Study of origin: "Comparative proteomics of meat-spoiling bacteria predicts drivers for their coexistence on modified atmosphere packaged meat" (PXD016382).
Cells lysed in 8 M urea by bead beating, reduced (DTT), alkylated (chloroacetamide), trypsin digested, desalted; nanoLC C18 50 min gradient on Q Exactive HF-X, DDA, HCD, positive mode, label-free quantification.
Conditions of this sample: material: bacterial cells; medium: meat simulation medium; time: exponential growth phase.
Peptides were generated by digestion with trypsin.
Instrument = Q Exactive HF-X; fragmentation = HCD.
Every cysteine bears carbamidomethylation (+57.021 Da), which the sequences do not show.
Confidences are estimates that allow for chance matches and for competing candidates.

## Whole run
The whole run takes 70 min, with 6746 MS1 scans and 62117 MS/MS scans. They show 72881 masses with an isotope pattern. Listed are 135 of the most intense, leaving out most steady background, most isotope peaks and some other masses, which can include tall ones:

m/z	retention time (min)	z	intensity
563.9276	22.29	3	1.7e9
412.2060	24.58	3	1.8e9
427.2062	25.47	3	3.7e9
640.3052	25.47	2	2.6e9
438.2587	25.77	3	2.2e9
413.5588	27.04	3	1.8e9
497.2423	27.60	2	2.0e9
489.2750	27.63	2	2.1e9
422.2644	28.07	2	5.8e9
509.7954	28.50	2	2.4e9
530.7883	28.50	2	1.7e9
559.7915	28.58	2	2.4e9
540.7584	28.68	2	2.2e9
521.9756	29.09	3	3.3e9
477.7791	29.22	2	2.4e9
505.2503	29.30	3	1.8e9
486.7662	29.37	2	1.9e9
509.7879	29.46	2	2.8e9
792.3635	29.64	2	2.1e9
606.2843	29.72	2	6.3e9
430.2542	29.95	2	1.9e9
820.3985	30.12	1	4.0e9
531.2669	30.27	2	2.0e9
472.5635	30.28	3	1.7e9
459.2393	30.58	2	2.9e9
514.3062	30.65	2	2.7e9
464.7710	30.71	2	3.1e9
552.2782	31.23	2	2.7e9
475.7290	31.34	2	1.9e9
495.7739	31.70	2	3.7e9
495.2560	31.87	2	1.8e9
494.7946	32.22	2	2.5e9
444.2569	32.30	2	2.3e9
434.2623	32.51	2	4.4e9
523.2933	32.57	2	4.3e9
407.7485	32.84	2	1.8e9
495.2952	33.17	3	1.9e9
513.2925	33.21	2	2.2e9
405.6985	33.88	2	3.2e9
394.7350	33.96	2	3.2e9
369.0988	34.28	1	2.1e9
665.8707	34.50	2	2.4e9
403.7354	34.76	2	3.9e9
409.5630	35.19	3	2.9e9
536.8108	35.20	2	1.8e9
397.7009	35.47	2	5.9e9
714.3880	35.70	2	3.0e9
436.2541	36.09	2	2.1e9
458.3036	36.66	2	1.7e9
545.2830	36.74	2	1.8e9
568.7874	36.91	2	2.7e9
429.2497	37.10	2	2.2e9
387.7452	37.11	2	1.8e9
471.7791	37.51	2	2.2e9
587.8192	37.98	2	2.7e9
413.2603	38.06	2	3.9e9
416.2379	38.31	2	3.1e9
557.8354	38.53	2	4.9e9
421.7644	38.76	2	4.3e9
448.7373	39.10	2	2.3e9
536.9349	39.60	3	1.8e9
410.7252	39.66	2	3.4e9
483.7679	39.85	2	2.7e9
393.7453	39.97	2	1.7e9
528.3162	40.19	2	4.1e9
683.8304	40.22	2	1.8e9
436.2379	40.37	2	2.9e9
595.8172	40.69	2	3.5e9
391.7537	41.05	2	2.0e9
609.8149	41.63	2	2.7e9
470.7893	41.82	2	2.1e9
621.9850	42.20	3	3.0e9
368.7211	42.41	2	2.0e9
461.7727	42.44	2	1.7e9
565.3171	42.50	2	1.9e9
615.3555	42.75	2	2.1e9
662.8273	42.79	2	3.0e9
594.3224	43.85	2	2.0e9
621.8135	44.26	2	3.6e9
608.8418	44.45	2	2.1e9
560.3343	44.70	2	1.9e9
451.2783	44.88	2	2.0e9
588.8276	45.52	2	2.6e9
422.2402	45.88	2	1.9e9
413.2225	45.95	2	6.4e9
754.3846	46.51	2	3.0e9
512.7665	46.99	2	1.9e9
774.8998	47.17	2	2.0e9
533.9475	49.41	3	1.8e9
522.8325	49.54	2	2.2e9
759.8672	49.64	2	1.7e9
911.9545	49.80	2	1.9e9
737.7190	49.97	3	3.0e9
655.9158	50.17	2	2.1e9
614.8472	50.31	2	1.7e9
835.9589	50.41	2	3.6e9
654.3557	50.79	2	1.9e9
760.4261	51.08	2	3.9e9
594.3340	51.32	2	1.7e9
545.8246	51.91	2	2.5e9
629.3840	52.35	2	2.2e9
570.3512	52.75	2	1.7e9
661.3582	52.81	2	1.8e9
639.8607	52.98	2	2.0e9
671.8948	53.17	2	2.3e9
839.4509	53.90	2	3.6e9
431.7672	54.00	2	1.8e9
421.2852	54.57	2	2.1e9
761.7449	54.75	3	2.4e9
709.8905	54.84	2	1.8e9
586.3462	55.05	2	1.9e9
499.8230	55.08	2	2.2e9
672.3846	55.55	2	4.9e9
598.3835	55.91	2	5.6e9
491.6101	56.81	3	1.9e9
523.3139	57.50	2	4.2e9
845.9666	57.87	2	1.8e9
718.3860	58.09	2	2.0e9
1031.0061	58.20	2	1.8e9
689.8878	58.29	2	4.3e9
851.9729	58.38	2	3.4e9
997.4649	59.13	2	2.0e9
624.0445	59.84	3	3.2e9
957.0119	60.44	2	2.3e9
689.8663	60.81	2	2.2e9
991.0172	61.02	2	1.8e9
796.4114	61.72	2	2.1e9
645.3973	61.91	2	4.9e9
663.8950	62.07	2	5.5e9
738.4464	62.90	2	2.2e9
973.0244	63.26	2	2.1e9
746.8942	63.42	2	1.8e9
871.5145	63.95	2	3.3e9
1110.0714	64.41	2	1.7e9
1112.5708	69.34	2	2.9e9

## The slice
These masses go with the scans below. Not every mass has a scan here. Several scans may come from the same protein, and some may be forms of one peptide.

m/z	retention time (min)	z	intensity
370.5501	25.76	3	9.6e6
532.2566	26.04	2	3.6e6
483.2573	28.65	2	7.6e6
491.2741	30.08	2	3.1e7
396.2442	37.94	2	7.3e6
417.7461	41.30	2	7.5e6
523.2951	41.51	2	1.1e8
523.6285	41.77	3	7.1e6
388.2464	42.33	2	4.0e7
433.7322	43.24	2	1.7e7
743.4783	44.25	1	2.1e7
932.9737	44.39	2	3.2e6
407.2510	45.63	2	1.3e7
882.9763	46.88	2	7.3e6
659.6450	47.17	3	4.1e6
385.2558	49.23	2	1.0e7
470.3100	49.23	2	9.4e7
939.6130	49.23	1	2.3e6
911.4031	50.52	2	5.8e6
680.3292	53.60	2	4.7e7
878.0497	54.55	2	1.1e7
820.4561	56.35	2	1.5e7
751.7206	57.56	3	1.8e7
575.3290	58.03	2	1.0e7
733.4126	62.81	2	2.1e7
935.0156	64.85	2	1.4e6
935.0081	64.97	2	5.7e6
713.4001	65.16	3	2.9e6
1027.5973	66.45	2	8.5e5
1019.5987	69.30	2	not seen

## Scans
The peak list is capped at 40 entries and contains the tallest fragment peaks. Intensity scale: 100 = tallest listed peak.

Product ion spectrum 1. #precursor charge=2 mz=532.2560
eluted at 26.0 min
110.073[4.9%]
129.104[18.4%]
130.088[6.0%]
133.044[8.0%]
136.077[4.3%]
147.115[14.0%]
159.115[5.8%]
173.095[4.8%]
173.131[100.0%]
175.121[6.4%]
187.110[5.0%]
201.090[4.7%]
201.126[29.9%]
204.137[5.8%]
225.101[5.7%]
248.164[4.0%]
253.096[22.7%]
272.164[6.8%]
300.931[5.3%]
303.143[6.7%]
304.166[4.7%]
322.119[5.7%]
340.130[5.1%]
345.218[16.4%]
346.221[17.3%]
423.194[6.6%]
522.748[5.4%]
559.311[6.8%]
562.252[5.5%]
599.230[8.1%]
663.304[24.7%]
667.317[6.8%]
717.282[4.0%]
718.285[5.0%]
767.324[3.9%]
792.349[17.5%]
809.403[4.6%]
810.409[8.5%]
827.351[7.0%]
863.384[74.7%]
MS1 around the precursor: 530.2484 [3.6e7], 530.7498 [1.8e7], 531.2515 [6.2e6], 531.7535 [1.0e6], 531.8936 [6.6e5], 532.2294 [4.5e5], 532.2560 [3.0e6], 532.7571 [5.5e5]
Assignment: SIAETEEER, probability 99%
From: Na+/glutamate symporter (CKN69_08620, A0A2R7ZZ09)
Annotated peaks: {"a2": 173.13, "y7": 863.38, "b2": 201.13, "y5": 663.30, "y6": 792.35, "b3": 272.16, "y7-18^2": 423.19, "y1": 175.12, "y4": 562.25, "int. AE-28": 173.10, "int. AE": 201.09, "y2": 304.17}

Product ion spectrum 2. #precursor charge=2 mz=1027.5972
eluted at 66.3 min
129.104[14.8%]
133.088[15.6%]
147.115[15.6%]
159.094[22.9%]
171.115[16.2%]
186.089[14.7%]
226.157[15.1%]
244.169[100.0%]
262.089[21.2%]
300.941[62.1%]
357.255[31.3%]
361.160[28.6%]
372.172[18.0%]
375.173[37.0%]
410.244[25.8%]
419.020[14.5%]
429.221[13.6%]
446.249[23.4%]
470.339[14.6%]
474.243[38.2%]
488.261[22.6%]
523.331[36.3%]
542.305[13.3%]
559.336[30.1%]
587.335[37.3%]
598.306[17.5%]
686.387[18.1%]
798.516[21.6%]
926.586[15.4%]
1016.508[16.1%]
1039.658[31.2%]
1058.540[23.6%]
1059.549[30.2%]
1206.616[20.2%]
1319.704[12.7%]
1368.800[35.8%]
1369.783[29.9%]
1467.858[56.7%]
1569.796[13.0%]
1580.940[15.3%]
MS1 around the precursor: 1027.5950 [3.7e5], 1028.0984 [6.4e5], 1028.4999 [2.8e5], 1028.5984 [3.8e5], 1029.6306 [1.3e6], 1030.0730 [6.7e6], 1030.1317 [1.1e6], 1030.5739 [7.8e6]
Assignment: VGGM[Oxidation]LIVDDVLQGGTILLPK, probability 99%
From: tRNA 5-hydroxyuridine methyltransferase (trmR, A0A2R7ZVR2)
Annotated peaks: {"y2": 244.17, "y14": 1467.86, "b5": 474.24, "b6": 587.34, "int. GGM[Oxidation]L": 375.17, "b6-64": 523.33, "y13": 1368.80, "y3": 357.26, "y10": 1039.66, "a6": 559.34, "b4": 361.16, "b5-64": 410.24, "a5": 446.25, "y8": 798.52, "int. GGM[Oxidation]": 262.09, "b7": 686.39, "y1": 147.12, "y9": 926.59, "y15": 1580.94, "y2-18": 226.16, "a2": 129.10, "int. QG": 186.09, "y4": 470.34}

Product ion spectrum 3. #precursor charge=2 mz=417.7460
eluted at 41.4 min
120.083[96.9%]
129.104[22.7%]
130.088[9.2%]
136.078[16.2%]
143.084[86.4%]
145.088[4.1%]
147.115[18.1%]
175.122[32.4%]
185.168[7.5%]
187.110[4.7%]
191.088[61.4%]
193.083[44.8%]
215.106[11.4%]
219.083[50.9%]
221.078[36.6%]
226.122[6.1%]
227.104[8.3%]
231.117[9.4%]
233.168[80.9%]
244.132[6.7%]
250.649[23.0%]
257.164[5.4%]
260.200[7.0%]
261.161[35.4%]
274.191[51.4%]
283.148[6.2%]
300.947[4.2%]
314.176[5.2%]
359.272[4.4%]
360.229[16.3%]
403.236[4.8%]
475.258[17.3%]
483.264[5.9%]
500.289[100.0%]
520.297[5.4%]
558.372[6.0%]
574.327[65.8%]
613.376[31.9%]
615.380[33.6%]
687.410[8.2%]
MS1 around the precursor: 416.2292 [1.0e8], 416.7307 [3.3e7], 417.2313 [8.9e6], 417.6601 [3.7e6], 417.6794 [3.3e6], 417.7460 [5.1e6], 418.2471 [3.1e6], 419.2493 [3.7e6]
Assignment: FIVDVNK, probability 99%
From: TPM domain-containing protein (CKN69_09685, A0A7Z8G4M0)
Annotated peaks: {"F immonium": 120.08, "a2": 233.17, "b5": 574.33, "b2": 261.16, "y1-18": 129.10, "y1": 147.12, "b4": 475.26, "b3": 360.23, "y1-17": 130.09, "y6": 687.41, "y2-17": 244.13}

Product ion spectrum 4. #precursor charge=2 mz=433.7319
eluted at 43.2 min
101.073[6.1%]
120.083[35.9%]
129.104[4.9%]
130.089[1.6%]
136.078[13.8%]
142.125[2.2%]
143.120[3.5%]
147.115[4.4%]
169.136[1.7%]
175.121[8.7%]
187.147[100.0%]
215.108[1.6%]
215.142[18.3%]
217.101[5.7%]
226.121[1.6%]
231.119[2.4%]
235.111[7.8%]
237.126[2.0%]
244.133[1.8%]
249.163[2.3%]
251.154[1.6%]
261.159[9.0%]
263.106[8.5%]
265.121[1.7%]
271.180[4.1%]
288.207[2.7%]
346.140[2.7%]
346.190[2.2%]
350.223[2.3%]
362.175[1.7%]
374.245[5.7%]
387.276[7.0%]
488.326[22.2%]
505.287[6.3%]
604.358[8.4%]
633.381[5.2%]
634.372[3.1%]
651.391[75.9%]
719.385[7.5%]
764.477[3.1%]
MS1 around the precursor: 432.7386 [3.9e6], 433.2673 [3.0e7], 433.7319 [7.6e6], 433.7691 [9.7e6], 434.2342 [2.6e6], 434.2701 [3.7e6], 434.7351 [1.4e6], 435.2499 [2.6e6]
Assignment: FDVMINK, probability 99%
From: tRNA 5-hydroxyuridine methyltransferase (trmR, A0A2R7ZVR2)
Annotated peaks: {"F immonium": 120.08, "y2": 261.16, "b2": 263.11, "y5": 604.36, "a2": 235.11, "y6": 719.39, "y4": 505.29, "y3": 374.25, "y1-18": 129.10, "y1": 147.12, "y2-17": 244.13, "b3": 362.18, "y1-17": 130.09}
Likely interfering peptide: TLYTVIR, 2+, precursor 433.27. Ions: y1 175.12, b2 215.14, y2 288.21, y3 387.28, y4 488.33, y5 651.39, y6 764.48

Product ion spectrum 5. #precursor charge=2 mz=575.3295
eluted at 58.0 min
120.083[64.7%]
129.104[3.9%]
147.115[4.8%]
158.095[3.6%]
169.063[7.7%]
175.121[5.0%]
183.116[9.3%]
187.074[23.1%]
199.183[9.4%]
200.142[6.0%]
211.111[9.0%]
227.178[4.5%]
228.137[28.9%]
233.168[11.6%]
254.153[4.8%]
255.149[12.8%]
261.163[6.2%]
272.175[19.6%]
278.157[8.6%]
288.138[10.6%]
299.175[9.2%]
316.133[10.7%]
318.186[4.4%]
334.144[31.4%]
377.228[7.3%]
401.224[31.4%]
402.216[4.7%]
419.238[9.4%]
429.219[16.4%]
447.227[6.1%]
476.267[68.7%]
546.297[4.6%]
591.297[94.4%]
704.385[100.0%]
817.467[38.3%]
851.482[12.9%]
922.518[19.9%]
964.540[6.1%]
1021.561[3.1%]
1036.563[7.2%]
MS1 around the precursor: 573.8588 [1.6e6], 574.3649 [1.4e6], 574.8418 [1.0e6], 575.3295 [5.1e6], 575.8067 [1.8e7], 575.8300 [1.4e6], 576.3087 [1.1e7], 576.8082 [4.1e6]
Assignment: LNAFLDVVMK, probability 99%
From: tRNA 5-hydroxyuridine methyltransferase (trmR, A0A2R7ZVR2)
Annotated peaks: {"F immonium": 120.08, "b2": 228.14, "y8": 922.52, "b4-17": 429.22, "y7": 851.48, "b3": 299.18, "b2-17": 211.11, "y2": 278.16, "y3": 377.23, "y9": 1036.56, "a2": 200.14, "y1": 147.12, "y1-18": 129.10}
Likely interfering peptide: EGFLLDGFPR, 2+, precursor 575.80. Ions: y1 175.12, b2 187.07, y2 272.18, b3 334.14, b4 447.23, y4 476.27, y5 591.30, y6 704.39, y7 817.47, y8 964.54, y9 1021.56

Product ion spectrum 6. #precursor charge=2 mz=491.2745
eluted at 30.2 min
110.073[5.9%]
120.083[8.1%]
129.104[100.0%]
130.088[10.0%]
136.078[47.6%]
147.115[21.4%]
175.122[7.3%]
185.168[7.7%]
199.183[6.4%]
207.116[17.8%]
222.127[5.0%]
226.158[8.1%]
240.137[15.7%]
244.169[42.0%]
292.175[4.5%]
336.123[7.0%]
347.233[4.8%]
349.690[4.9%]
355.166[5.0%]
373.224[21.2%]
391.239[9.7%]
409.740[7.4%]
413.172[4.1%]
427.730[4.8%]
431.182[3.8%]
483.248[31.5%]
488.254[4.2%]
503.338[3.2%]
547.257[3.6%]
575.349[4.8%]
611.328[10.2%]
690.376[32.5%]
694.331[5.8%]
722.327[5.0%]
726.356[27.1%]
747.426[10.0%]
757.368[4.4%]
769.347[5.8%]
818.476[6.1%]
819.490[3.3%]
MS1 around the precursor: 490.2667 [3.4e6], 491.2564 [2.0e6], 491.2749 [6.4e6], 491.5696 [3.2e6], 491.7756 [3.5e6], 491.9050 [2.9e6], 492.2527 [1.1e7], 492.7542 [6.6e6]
Assignment: YKDLDSIK, probability 50%; or YKDIDSIK, probability 50%
These differ only by I and L, which have the same mass.
From: asparaginase (CKN69_04070, A0A2R7ZUR7)
Annotated peaks for the leading candidate: {"y1-18": 129.10, "Y immonium": 136.08, "y6": 690.38, "y1": 147.12, "y1-17": 130.09, "y7^2": 409.74, "y7": 818.48, "y3": 347.23, "y5": 575.35, "int. DLDS": 431.18}

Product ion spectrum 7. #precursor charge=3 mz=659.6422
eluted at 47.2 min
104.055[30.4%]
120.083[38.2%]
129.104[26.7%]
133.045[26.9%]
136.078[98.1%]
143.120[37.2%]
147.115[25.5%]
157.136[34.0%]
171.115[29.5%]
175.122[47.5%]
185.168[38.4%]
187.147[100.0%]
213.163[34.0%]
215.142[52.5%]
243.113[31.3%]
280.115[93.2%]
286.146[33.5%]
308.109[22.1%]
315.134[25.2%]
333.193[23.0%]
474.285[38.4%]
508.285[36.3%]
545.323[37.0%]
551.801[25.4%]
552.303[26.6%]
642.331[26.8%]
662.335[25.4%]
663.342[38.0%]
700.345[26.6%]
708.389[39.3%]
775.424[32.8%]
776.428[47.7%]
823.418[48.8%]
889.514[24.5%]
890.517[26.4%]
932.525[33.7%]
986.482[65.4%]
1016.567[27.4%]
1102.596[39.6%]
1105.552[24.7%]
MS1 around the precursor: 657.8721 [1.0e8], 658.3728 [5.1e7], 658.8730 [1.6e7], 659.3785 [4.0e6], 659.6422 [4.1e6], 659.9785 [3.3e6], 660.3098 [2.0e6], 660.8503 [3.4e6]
Assignment: CFNGVAQDVYDYAGGGKR, probability 90%
From: asparaginase (CKN69_04070, A0A2R7ZUR7)
Annotated peaks: {"Y immonium": 136.08, "a2": 280.12, "y9": 986.48, "y8": 823.42, "y1": 175.12, "y7": 708.39, "y5": 474.29, "F immonium": 120.08, "y6": 545.32, "int. AGGG": 243.11, "a1": 133.05, "y13^2": 700.35, "int. AQD": 315.13, "b2": 308.11}

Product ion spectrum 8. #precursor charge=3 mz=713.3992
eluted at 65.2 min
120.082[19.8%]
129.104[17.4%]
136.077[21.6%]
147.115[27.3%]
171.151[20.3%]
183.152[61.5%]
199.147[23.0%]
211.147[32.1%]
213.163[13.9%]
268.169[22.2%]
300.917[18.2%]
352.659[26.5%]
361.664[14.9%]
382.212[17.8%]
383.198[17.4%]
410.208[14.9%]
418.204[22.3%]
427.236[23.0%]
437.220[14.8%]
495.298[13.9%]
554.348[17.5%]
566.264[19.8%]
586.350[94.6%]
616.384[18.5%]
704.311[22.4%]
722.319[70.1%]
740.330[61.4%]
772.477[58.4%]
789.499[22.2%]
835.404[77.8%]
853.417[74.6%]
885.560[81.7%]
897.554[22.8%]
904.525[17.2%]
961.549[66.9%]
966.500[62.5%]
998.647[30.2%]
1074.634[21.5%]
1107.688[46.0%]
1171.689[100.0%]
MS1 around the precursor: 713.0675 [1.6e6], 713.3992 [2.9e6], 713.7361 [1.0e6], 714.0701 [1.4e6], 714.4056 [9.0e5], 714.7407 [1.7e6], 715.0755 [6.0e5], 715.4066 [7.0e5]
Assignment: HDALESSILPLGDGLLM[Oxidation]IVK via the M+1 peak, probability 99%
From: tRNA 5-hydroxyuridine methyltransferase (trmR, A0A2R7ZVR2)
Annotated peaks: {"y11": 1171.69, "y11^2": 586.35, "b8-18": 835.40, "b8": 853.42, "b7-18": 722.32, "y9": 961.55, "b9": 966.50, "int. LP-28": 183.15, "b7": 740.33, "y7-17": 772.48, "y11-64": 1107.69, "int. LP": 211.15, "y1": 147.12, "y9-64": 897.55, "b8-18^2": 418.20, "int. PLG": 268.17, "y7": 789.50, "y10": 1074.63, "b5": 566.26, "y11-64^2": 554.35, "y1-18": 129.10, "int. PLGD": 383.20, "y8": 904.53, "b7-18^2": 361.66, "b4": 437.22, "int. IV": 213.16}

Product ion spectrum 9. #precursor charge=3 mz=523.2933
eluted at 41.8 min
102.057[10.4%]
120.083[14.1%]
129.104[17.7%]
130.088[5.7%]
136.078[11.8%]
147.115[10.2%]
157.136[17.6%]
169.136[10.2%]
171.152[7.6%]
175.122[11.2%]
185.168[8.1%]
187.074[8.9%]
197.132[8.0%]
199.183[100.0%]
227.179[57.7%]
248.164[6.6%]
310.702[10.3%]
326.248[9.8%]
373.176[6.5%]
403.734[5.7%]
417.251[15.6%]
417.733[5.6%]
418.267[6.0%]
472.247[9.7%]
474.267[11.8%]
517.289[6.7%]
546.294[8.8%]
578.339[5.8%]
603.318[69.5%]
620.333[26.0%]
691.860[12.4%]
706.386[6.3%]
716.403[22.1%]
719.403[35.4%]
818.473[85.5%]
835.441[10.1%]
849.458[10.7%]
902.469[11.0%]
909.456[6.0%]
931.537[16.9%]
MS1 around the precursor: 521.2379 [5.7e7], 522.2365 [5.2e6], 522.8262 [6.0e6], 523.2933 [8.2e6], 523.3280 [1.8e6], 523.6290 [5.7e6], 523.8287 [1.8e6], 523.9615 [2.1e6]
Assignment: QQKPLAGELGEIER, probability 90%
From: tRNA 5-hydroxyuridine methyltransferase (trmR, A0A2R7ZVR2)
Annotated peaks: {"y5": 603.32, "y6": 716.40, "y3": 417.25, "y1": 175.12, "y8": 902.47, "E immonium": 102.06, "b8-17": 835.44, "y4": 546.29, "parent-18^3": 517.29, "b5-17": 578.34, "b8-18^2": 417.73}

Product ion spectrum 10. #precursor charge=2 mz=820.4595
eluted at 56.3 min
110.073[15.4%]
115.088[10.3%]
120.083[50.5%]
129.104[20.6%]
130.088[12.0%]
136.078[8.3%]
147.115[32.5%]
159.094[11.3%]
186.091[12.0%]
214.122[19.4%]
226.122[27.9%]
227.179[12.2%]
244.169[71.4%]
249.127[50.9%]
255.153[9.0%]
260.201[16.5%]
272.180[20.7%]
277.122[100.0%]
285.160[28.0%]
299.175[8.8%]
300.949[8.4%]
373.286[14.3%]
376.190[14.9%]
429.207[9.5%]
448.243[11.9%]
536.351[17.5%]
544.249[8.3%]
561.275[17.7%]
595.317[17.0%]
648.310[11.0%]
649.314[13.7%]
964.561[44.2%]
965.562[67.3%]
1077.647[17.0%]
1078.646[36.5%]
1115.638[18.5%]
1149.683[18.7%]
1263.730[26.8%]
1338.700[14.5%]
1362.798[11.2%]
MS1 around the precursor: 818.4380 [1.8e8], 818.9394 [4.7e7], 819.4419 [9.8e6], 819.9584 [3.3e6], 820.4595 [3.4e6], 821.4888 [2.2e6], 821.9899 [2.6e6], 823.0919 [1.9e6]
Assignment: FEVNAISQNVYLLK via the M+2 peak, probability 75%; or FEVN[Deamidated]AISQNVYLLK via the M+1 peak, probability 15%; or FEVNAISQN[Deamidated]VYLLK via the M+1 peak, probability 5%
Either deamidation, or the instrument picked a heavier isotope.
From: asparaginase (CKN69_04070, A0A2R7ZUR7)
Annotated peaks for the leading candidate: {"b2": 277.12, "y8 M+1": 965.56, "a2": 249.13, "F immonium": 120.08, "y8": 964.56, "y9 M+1": 1078.65, "y1": 147.12, "int. VNA": 285.16, "y1-18": 129.10, "int. VN": 214.12, "b5": 561.28, "y4": 536.35, "y9": 1077.65, "y2": 260.20, "b3": 376.19, "y3": 373.29, "int. LL": 227.18, "y1-17": 130.09, "int. NA": 186.09, "int. NAI": 299.18, "b5-17": 544.25, "Y immonium": 136.08}

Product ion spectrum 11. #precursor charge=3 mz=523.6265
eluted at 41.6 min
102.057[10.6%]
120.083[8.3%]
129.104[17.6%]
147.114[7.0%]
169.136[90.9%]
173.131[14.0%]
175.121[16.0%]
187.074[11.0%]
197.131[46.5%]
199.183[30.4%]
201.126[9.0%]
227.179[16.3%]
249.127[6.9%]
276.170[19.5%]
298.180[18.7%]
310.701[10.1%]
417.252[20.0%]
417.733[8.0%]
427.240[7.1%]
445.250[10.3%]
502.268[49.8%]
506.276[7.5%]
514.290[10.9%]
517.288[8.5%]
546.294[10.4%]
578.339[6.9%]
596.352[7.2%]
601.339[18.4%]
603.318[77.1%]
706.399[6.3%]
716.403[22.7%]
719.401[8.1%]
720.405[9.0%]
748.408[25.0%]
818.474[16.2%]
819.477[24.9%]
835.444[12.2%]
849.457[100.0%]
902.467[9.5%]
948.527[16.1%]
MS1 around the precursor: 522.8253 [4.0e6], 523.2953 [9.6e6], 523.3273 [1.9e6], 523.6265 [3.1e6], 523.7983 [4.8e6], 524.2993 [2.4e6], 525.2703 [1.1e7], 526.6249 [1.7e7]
Assignment: QQKPLAGELGEIER via the M+1 peak, probability 85%; or Q[Deamidated]QKPLAGELGEIER, probability 10%
Either deamidation, or the instrument picked a heavier isotope.
From: tRNA 5-hydroxyuridine methyltransferase (trmR, A0A2R7ZVR2)
Annotated peaks for the leading candidate: {"y5": 603.32, "y6": 716.40, "y3": 417.25, "b9-17": 948.53, "y1": 175.12, "b8-17": 835.44, "E immonium": 102.06, "y4": 546.29, "y8": 902.47, "y13^2": 720.41, "parent-18^3": 517.29, "b8-18^2": 417.73, "b5-17": 578.34, "b7-17": 706.40}

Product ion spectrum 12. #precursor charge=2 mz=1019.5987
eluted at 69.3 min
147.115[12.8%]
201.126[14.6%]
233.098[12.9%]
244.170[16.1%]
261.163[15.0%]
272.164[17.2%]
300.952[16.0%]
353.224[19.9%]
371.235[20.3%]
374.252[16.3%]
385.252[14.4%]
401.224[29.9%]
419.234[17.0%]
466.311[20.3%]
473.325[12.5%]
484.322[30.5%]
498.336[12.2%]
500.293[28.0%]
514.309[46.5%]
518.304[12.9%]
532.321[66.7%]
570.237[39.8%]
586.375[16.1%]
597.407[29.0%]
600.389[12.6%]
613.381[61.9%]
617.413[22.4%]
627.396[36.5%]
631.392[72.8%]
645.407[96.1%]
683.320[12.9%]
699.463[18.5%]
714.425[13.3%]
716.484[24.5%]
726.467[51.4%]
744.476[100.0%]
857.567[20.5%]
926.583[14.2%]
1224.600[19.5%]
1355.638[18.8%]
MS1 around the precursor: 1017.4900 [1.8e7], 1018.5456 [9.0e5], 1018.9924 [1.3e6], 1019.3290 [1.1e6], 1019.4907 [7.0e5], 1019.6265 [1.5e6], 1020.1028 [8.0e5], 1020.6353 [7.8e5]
Relative to scan 2, this peptide measures about 16.00 Da lighter. Recurring here: scan 2's y1, y2 and y9.
Assignment: VGGMLIVDDVLQGGTILLPK, probability 60%; or LLGFPTANIEVDAGVRLPR, probability 15%
Another sequence also explains some of the peaks.
From: tRNA 5-hydroxyuridine methyltransferase (trmR, A0A2R7ZVR2), if the peptide is right
Annotated peaks for the leading candidate: {"y2": 244.17, "y9": 926.58, "y1": 147.12}

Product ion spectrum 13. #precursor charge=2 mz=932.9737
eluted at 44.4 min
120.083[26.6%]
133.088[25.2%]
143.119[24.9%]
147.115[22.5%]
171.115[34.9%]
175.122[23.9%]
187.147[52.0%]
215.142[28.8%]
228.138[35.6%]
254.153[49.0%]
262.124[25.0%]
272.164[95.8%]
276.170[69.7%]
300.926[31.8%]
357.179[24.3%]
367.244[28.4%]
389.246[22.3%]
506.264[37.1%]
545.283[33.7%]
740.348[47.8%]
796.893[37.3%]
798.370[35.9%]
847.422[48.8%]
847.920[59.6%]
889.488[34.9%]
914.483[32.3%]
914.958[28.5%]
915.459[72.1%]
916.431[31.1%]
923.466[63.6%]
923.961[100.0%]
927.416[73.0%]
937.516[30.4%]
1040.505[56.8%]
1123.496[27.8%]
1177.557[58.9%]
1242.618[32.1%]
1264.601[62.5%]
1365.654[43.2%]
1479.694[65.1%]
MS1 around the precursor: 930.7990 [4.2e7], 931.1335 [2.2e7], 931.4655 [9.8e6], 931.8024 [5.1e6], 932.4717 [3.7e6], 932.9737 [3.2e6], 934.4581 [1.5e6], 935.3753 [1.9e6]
Assignment: no reliable match

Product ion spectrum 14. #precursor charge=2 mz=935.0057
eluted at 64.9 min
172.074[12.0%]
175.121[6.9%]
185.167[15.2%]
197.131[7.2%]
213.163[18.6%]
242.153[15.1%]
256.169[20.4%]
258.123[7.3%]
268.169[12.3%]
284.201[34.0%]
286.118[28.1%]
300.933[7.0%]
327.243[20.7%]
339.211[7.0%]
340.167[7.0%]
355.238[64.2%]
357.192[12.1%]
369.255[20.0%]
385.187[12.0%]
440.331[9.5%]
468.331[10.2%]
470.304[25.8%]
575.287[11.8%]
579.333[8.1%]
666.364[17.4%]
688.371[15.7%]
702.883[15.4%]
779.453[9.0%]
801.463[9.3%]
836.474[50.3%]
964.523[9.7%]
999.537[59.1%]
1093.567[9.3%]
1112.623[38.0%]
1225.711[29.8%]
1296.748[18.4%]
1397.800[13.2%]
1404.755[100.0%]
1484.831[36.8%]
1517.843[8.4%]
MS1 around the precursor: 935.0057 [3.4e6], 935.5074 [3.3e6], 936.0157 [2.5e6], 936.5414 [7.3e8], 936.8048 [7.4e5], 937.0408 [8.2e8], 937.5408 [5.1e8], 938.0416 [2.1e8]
Assignment: GNNVSTALLYGLSSGIFR, probability 99%
From: TPM domain-containing protein (CKN69_09685, A0A7Z8G4M0)
Annotated peaks: {"y9": 999.54, "y8": 836.47, "y10": 1112.62, "y14": 1484.83, "y11": 1225.71, "b3": 286.12, "y12": 1296.75, "y6": 666.36, "y13": 1397.80, "a4": 357.19, "b2": 172.07, "b4": 385.19, "y7": 779.45, "y5": 579.33, "a3": 258.12, "y1": 175.12}

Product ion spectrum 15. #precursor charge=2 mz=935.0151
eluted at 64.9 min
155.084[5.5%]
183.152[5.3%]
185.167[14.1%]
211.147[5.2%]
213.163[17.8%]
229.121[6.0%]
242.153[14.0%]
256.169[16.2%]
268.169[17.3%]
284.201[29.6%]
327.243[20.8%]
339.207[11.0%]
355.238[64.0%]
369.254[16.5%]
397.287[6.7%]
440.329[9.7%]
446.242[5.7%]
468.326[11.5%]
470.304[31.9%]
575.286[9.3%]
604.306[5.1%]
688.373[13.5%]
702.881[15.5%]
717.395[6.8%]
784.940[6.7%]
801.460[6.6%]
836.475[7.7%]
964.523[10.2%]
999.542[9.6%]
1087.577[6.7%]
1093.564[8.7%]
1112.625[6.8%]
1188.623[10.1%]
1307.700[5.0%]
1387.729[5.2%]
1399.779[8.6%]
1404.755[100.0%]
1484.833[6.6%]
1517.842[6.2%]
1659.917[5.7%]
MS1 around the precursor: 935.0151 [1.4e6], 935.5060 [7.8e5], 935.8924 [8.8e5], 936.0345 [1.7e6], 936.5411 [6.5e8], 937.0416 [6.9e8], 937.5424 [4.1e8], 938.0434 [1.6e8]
The same precursor as scan 14 and at about the same time. The peaks in common include that scan's y8, y9, y10 and y14.
Assignment: GNNVSTALLYGLSSGIFR, probability 60%
From: TPM domain-containing protein (CKN69_09685, A0A7Z8G4M0), if the peptide is right
Annotated peaks: {"y9": 999.54, "y8": 836.48, "y10": 1112.63, "y14": 1484.83}

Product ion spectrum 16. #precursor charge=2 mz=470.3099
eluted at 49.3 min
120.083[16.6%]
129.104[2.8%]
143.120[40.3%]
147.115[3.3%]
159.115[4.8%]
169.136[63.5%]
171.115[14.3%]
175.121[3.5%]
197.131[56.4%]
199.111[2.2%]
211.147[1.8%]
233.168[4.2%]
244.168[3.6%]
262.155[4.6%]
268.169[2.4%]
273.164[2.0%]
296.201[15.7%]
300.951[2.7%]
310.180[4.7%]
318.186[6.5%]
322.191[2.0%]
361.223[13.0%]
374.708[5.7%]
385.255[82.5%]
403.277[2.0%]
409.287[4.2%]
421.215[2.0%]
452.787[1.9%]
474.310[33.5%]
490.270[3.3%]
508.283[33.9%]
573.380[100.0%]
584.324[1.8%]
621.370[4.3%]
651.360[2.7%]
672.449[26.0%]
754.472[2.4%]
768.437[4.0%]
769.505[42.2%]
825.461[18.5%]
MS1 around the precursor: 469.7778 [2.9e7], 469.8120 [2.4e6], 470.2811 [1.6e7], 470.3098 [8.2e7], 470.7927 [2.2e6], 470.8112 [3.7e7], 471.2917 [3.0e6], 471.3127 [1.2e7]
Assignment: GIPVVLVSR, probability 99%
From: asparaginase (CKN69_04070, A0A2R7ZUR7)
Annotated peaks: {"y5": 573.38, "y7^2": 385.26, "int. PV-28": 169.14, "int. PV": 197.13, "y7": 769.51, "a2": 143.12, "y4": 474.31, "y6": 672.45, "int. PVV": 296.20, "b2": 171.12, "y3": 361.22, "y2": 262.16, "int. IPVV": 409.29, "y1": 175.12, "b3": 268.17, "int. IP": 211.15}

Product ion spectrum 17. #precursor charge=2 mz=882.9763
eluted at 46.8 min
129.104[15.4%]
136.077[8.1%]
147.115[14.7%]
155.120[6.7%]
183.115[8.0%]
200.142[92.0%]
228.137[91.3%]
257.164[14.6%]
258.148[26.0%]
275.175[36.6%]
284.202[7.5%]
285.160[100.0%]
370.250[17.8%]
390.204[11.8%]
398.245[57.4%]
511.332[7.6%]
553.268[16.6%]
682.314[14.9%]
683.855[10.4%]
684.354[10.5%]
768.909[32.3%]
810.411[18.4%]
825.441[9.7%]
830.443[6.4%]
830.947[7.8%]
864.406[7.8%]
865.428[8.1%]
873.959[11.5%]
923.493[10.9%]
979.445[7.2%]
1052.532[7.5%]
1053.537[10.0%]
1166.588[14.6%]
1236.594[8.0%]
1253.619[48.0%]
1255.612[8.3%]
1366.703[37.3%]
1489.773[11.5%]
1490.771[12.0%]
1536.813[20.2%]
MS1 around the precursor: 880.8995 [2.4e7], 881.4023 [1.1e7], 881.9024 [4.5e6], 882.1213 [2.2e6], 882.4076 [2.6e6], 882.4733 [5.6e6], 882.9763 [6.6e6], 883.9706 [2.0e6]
Assignment: no peptide assigned

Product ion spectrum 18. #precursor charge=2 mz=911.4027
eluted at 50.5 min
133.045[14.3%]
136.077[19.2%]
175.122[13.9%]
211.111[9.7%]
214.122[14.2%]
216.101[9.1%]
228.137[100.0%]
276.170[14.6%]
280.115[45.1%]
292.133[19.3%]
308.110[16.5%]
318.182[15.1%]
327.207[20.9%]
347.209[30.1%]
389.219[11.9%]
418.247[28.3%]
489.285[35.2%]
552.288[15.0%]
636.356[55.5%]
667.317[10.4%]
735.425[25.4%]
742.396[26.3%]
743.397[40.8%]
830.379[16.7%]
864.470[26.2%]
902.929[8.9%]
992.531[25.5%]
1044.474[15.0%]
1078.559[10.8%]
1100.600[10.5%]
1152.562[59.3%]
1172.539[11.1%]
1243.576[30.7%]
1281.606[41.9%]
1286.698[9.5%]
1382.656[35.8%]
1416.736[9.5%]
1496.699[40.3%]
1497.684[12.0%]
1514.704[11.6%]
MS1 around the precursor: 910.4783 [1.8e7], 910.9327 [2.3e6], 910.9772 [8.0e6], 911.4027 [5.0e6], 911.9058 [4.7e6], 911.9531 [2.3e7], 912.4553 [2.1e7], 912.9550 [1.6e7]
Assignment: CFN[Deamidated]GVAQDVYDYAGGGK, probability 95%
From: asparaginase (CKN69_04070, A0A2R7ZUR7)
Annotated peaks: {"int. GVA": 228.14, "a2": 280.12, "y15-18": 1496.70, "y12": 1243.58, "int. YAG": 292.13, "Y immonium": 136.08, "y8": 830.38, "b2": 308.11, "y4": 318.18, "y6": 552.29, "y10": 1044.47, "a1": 133.05, "y5": 389.22, "y15": 1514.70, "y11": 1172.54, "y7": 667.32}

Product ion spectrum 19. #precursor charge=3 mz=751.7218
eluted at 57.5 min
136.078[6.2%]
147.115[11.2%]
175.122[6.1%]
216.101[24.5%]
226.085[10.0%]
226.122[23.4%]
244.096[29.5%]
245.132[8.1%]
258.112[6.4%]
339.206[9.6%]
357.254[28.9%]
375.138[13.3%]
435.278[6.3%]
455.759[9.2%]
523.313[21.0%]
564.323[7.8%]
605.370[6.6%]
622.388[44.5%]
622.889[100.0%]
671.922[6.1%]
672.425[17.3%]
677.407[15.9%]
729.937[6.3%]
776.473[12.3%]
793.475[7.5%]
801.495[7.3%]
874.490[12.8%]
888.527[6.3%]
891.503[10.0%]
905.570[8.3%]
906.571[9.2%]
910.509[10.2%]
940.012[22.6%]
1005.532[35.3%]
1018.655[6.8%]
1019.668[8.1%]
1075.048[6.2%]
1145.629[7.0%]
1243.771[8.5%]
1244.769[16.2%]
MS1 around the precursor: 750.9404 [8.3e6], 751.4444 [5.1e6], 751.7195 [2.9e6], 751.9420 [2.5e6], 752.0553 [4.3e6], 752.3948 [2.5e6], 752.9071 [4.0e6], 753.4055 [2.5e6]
Assignment: NEMMYRPVVNQDVLEFIR, probability 99%
From: tRNA 5-hydroxyuridine methyltransferase (trmR, A0A2R7ZVR2)
Annotated peaks: {"y16^2": 1005.53, "b2": 244.10, "a2": 216.10, "y15^2": 940.01, "y5": 677.41, "b3": 375.14, "y14^2": 874.49, "y6": 776.47, "b2-18": 226.09, "y7": 891.50, "y5^2": 339.21, "y4": 564.32, "y3": 435.28, "Y immonium": 136.08, "y1": 175.12}

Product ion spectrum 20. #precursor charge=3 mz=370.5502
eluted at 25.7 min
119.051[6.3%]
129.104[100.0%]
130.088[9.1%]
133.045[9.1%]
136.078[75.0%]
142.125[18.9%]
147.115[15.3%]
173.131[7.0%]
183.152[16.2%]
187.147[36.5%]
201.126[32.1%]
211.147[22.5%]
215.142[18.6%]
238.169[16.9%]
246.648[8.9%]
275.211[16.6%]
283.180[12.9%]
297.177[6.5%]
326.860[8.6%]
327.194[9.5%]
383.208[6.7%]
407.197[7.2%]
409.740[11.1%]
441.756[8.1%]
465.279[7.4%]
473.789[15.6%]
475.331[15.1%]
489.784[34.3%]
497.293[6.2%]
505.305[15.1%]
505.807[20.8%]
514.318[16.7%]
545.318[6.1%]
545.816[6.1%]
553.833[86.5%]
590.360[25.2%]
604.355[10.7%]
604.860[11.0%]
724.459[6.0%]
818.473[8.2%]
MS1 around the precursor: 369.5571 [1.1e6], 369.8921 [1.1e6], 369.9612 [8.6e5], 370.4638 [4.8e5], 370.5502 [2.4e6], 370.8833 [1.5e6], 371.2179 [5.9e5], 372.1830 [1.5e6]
Assignment: YKDLDSIKK, probability 50%; or YKDIDSIKK, probability 50%
These differ only by I and L, which have the same mass.
From: asparaginase (CKN69_04070, A0A2R7ZUR7)
Annotated peaks for the leading candidate: {"y1-18": 129.10, "Y immonium": 136.08, "y5": 590.36, "y4^2": 238.17, "y2": 275.21, "y8^2": 473.79, "y1": 147.12, "y4": 475.33, "y7^2": 409.74, "y1-17": 130.09, "y7": 818.47, "y8-17^2": 465.28, "b3": 407.20}

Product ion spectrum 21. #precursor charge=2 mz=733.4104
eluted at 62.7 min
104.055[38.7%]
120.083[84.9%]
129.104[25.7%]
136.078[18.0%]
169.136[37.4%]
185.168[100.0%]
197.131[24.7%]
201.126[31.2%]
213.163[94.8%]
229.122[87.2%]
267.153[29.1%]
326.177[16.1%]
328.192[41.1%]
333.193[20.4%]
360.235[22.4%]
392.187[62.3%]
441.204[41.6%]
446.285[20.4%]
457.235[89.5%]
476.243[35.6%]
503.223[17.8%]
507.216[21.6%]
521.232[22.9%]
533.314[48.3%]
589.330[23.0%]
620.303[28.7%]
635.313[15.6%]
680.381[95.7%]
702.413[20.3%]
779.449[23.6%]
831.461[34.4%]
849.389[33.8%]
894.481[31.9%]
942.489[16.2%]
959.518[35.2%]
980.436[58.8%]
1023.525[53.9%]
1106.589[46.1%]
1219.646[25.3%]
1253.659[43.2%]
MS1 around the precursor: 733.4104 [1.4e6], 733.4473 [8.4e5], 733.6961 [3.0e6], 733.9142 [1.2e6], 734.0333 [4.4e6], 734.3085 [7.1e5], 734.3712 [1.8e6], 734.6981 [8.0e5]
Assignment: VLFFQELIAEEK, probability 99%
From: asparaginase (CKN69_04070, A0A2R7ZUR7)
Annotated peaks: {"a2": 185.17, "b2": 213.16, "F immonium": 120.08, "y9": 1106.59, "y10": 1253.66, "y4": 476.24, "y8": 959.52, "y7": 831.46, "y1-18": 129.10, "y5": 589.33, "b3": 360.24, "y6": 702.41, "y8-17": 942.49}

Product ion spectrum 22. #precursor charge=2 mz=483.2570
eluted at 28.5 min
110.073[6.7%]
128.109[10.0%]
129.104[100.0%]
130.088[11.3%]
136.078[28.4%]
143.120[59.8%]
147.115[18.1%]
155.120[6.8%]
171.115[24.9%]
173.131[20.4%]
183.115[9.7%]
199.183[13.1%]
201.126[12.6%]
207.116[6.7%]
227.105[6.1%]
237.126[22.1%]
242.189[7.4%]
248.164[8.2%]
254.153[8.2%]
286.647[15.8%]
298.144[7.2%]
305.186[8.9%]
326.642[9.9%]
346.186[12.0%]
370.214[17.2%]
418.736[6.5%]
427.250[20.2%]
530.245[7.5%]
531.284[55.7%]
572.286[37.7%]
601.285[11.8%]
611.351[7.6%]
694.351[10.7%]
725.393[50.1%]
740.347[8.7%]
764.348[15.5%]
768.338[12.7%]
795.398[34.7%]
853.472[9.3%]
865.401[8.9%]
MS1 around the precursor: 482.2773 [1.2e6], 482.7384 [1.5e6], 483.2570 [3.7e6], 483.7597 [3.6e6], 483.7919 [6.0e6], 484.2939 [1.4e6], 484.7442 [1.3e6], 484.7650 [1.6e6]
Assignment: AVTYPEASK, probability 99%
From: TPM domain-containing protein (CKN69_09685, A0A7Z8G4M0)
Annotated peaks: {"y1-18": 129.10, "a2": 143.12, "y5": 531.28, "y7": 795.40, "Y immonium": 136.08, "b2": 171.12, "y1": 147.12, "y1-17": 130.09, "y6": 694.35, "y3": 305.19, "b3-18": 254.15, "int. PEA": 298.14}

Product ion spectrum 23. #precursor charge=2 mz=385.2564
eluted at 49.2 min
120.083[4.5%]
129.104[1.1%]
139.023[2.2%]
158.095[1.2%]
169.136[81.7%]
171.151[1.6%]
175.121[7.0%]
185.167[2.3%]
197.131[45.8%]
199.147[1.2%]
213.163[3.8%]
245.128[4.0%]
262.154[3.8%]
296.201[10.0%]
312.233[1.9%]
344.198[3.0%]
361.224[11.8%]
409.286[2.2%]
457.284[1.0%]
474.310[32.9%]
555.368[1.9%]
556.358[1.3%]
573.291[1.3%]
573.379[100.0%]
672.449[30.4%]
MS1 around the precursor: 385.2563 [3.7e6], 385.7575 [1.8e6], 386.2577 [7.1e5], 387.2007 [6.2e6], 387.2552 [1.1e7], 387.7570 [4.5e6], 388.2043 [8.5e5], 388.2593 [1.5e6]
Against scan 16, this peptide measures about 170.11 Da lighter. The two peak together, so the shorter may have broken off the longer in the ion source. The peaks in common include scan 16's y1, y2, y3, y4, y5 and y6.
Assignment: PVVLVSR, probability 98%
From: asparaginase (CKN69_04070, A0A2R7ZUR7)
Annotated peaks: {"y5": 573.38, "a2": 169.14, "b2": 197.13, "y4": 474.31, "y6": 672.45, "y3": 361.22, "b3": 296.20, "y1": 175.12, "y2-17": 245.13, "y2": 262.15, "int. VL": 213.16, "y3-17": 344.20, "int. VL-28": 185.17, "b4": 409.29, "int. VVL": 312.23, "y5-18": 555.37, "int. VV-28": 171.15, "y5-17": 556.36, "int. VV": 199.15, "y1-17": 158.10, "y4-17": 457.28}

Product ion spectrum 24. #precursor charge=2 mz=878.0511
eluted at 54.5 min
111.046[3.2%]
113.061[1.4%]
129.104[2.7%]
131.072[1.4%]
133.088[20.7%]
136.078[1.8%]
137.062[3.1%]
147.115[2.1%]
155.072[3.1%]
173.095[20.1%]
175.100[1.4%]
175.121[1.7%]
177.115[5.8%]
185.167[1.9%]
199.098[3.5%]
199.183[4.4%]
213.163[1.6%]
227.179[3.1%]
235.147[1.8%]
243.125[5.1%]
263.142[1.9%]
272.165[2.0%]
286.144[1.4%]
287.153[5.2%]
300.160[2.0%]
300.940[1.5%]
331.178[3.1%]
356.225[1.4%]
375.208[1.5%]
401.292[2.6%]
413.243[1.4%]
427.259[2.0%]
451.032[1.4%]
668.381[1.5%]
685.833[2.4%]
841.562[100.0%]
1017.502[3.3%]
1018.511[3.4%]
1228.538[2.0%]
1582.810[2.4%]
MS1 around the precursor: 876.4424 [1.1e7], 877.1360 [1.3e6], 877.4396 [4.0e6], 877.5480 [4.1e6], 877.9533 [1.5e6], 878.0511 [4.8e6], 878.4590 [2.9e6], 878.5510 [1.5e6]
Assignment: no reliable match

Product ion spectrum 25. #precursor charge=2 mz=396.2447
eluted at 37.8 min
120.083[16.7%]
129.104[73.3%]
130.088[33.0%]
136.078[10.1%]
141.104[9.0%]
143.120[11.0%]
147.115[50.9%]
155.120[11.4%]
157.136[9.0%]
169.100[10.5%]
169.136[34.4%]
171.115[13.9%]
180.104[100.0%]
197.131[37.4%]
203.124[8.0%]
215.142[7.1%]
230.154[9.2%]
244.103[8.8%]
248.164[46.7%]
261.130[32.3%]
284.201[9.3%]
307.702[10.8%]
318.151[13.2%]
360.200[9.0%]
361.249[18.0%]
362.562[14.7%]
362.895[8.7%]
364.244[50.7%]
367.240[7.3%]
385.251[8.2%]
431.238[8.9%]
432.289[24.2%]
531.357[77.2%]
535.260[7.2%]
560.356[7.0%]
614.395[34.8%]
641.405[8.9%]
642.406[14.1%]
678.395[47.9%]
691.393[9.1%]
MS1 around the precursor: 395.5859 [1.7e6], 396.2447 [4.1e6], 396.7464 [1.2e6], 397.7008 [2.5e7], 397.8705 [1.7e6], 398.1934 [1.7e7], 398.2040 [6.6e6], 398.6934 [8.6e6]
Assignment: LM[Oxidation]VALTK, probability 99%
From: asparaginase (CKN69_04070, A0A2R7ZUR7)
Annotated peaks: {"y5": 531.36, "y1-18": 129.10, "y1": 147.12, "parent-64^2": 364.24, "y6": 678.40, "y2": 248.16, "b2-64": 197.13, "y6-64": 614.40, "y1-17": 130.09, "b2": 261.13, "y4": 432.29, "y3": 361.25, "int. M[Oxidation]VA": 318.15, "int. VAL": 284.20, "y2-18": 230.15, "b3": 360.20, "b4": 431.24, "int. VALT": 385.25, "b4-64": 367.24}

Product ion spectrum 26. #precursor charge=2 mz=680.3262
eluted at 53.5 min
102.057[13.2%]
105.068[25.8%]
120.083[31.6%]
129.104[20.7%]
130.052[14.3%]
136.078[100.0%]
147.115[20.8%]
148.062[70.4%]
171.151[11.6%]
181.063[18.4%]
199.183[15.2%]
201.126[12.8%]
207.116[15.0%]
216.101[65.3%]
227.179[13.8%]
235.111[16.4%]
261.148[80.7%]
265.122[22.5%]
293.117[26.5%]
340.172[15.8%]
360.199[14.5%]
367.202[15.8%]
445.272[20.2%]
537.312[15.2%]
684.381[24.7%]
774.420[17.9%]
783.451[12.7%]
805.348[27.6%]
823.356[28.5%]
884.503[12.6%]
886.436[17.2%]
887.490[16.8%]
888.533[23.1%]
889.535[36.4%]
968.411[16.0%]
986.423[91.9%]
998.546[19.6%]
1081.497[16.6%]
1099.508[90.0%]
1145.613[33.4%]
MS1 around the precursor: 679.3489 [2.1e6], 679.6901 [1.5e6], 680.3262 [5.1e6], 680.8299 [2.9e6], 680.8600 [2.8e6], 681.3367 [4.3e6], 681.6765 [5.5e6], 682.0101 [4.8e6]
Assignment: KDETDFSYLIE, probability 99%
From: tRNA 5-hydroxyuridine methyltransferase (trmR, A0A2R7ZVR2)
Annotated peaks: {"Y immonium": 136.08, "b8": 986.42, "b9": 1099.51, "y2": 261.15, "y1": 148.06, "F immonium": 120.08, "b7": 823.36, "b7-18": 805.35, "y7": 886.44, "b9-18": 1081.50, "int. FS": 235.11, "b8-18": 968.41, "int. LI-28": 199.18, "int. FS-28": 207.12, "y1-18": 130.05, "int. LI": 227.18, "E immonium": 102.06}
Likely interfering peptide: SQFNTVFGIGYK, 2+, precursor 680.86. Ions: y1 147.12, b2 216.10, y3 367.20, y5 537.31, y6 684.38, y7 783.45, y8 884.50, y9 998.55, y10 1145.61

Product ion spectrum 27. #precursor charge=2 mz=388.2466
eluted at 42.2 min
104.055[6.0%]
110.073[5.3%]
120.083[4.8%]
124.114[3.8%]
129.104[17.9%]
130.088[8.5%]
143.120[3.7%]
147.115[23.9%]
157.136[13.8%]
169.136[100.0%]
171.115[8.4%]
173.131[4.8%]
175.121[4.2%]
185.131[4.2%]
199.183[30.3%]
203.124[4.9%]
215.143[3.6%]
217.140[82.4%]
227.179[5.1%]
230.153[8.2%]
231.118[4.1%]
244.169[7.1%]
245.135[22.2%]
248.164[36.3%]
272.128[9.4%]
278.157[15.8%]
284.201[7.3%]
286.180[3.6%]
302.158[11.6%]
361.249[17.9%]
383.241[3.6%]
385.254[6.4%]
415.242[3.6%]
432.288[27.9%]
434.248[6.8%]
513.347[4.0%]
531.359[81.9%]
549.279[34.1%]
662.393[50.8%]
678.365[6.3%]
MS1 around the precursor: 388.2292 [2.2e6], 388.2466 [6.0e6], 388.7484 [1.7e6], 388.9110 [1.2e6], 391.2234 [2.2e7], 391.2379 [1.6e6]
Relative to scan 25, the neutral mass is about 16.00 Da lighter. Shared peaks include scan 25's y1, y2, y3, y4 and y5. Shifted by that mass: scan 25's b2 to 245.14, b4 to 415.24, y6 to 662.39.
Assignment: LMVALTK, probability 99%
From: asparaginase (CKN69_04070, A0A2R7ZUR7)
Annotated peaks: {"a2": 217.14, "y5": 531.36, "y6": 662.39, "y2": 248.16, "y4": 432.29, "y1": 147.12, "b2": 245.14, "y1-18": 129.10, "y3": 361.25, "int. AL-28": 157.14, "int. MVA": 302.16, "y1-17": 130.09, "int. VA": 171.12, "y2-18": 230.15, "int. VAL": 284.20, "M immonium": 104.06, "int. MV-28": 203.12, "int. AL": 185.13, "int. MV": 231.12, "y5-18": 513.35, "int. VA-28": 143.12, "int. LT": 215.14, "int. ALT": 286.18, "b4": 415.24}

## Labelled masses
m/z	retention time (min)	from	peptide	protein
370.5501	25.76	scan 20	YKDLDSIKK (I or L uncertain)	asparaginase (A0A2R7ZUR7)
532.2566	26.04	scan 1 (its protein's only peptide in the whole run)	SIAETEEER	Na+/glutamate symporter (A0A2R7ZZ09) (rests on one peptide)
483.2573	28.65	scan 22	AVTYPEASK	TPM domain-containing protein (A0A7Z8G4M0)
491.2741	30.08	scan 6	YKDLDSIK (I or L uncertain)	asparaginase (A0A2R7ZUR7)
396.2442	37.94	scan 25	LM[Oxidation]VALTK	asparaginase (A0A2R7ZUR7)
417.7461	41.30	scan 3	FIVDVNK	TPM domain-containing protein (A0A7Z8G4M0)
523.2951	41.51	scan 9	QQKPLAGELGEIER	trmR
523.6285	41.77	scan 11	QQKPLAGELGEIER via the M+1 peak	trmR
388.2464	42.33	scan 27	LMVALTK	asparaginase (A0A2R7ZUR7)
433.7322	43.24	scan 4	FDVMINK	trmR
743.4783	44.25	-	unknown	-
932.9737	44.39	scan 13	unknown	-
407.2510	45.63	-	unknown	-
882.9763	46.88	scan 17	unknown	-
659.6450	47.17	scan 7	CFNGVAQDVYDYAGGGKR	asparaginase (A0A2R7ZUR7)
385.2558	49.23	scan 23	PVVLVSR	asparaginase (A0A2R7ZUR7)
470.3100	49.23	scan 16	GIPVVLVSR	asparaginase (A0A2R7ZUR7)
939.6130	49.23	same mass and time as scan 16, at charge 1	GIPVVLVSR	asparaginase (A0A2R7ZUR7)
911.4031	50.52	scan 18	CFN[Deamidated]GVAQDVYDYAGGGK	asparaginase (A0A2R7ZUR7)
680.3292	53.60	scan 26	KDETDFSYLIE	trmR
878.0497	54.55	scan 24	unknown	-
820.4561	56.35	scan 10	FEVNAISQNVYLLK via the M+2 peak (uncertain)	asparaginase (A0A2R7ZUR7)
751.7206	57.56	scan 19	NEMMYRPVVNQDVLEFIR	trmR
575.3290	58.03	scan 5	LNAFLDVVMK	trmR
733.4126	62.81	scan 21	VLFFQELIAEEK	asparaginase (A0A2R7ZUR7)
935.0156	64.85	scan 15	GNNVSTALLYGLSSGIFR (uncertain)	TPM domain-containing protein (A0A7Z8G4M0), if the peptide is right
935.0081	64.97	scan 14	GNNVSTALLYGLSSGIFR	TPM domain-containing protein (A0A7Z8G4M0)
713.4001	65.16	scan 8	HDALESSILPLGDGLLM[Oxidation]IVK via the M+1 peak	trmR
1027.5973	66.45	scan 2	VGGM[Oxidation]LIVDDVLQGGTILLPK	trmR
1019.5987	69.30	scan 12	VGGMLIVDDVLQGGTILLPK (uncertain)	trmR, if the peptide is right

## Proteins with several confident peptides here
- Scans 2, 4, 5, 8, 9, 11, 19 and 26: 7 peptides of tRNA 5-hydroxyuridine methyltransferase (trmR, A0A2R7ZVR2). These scans cover residues 4-21, 23-36, 96-102, 159-178 and 192-232 of its 232 residues. Scan 12 may belong here too.
- Scans 3, 14 and 22: 3 peptides of TPM domain-containing protein (CKN69_09685, A0A7Z8G4M0). These scans cover residues 32-40, 58-64 and 232-249 of its 280 residues. Scan 15 may belong here too.
- Scans 6, 7, 10, 16, 18, 20, 21, 23, 25 and 27: 9 peptides of asparaginase (CKN69_04070, A0A2R7ZUR7). These scans cover residues 186-211, 257-283 and 304-319 of its 321 residues.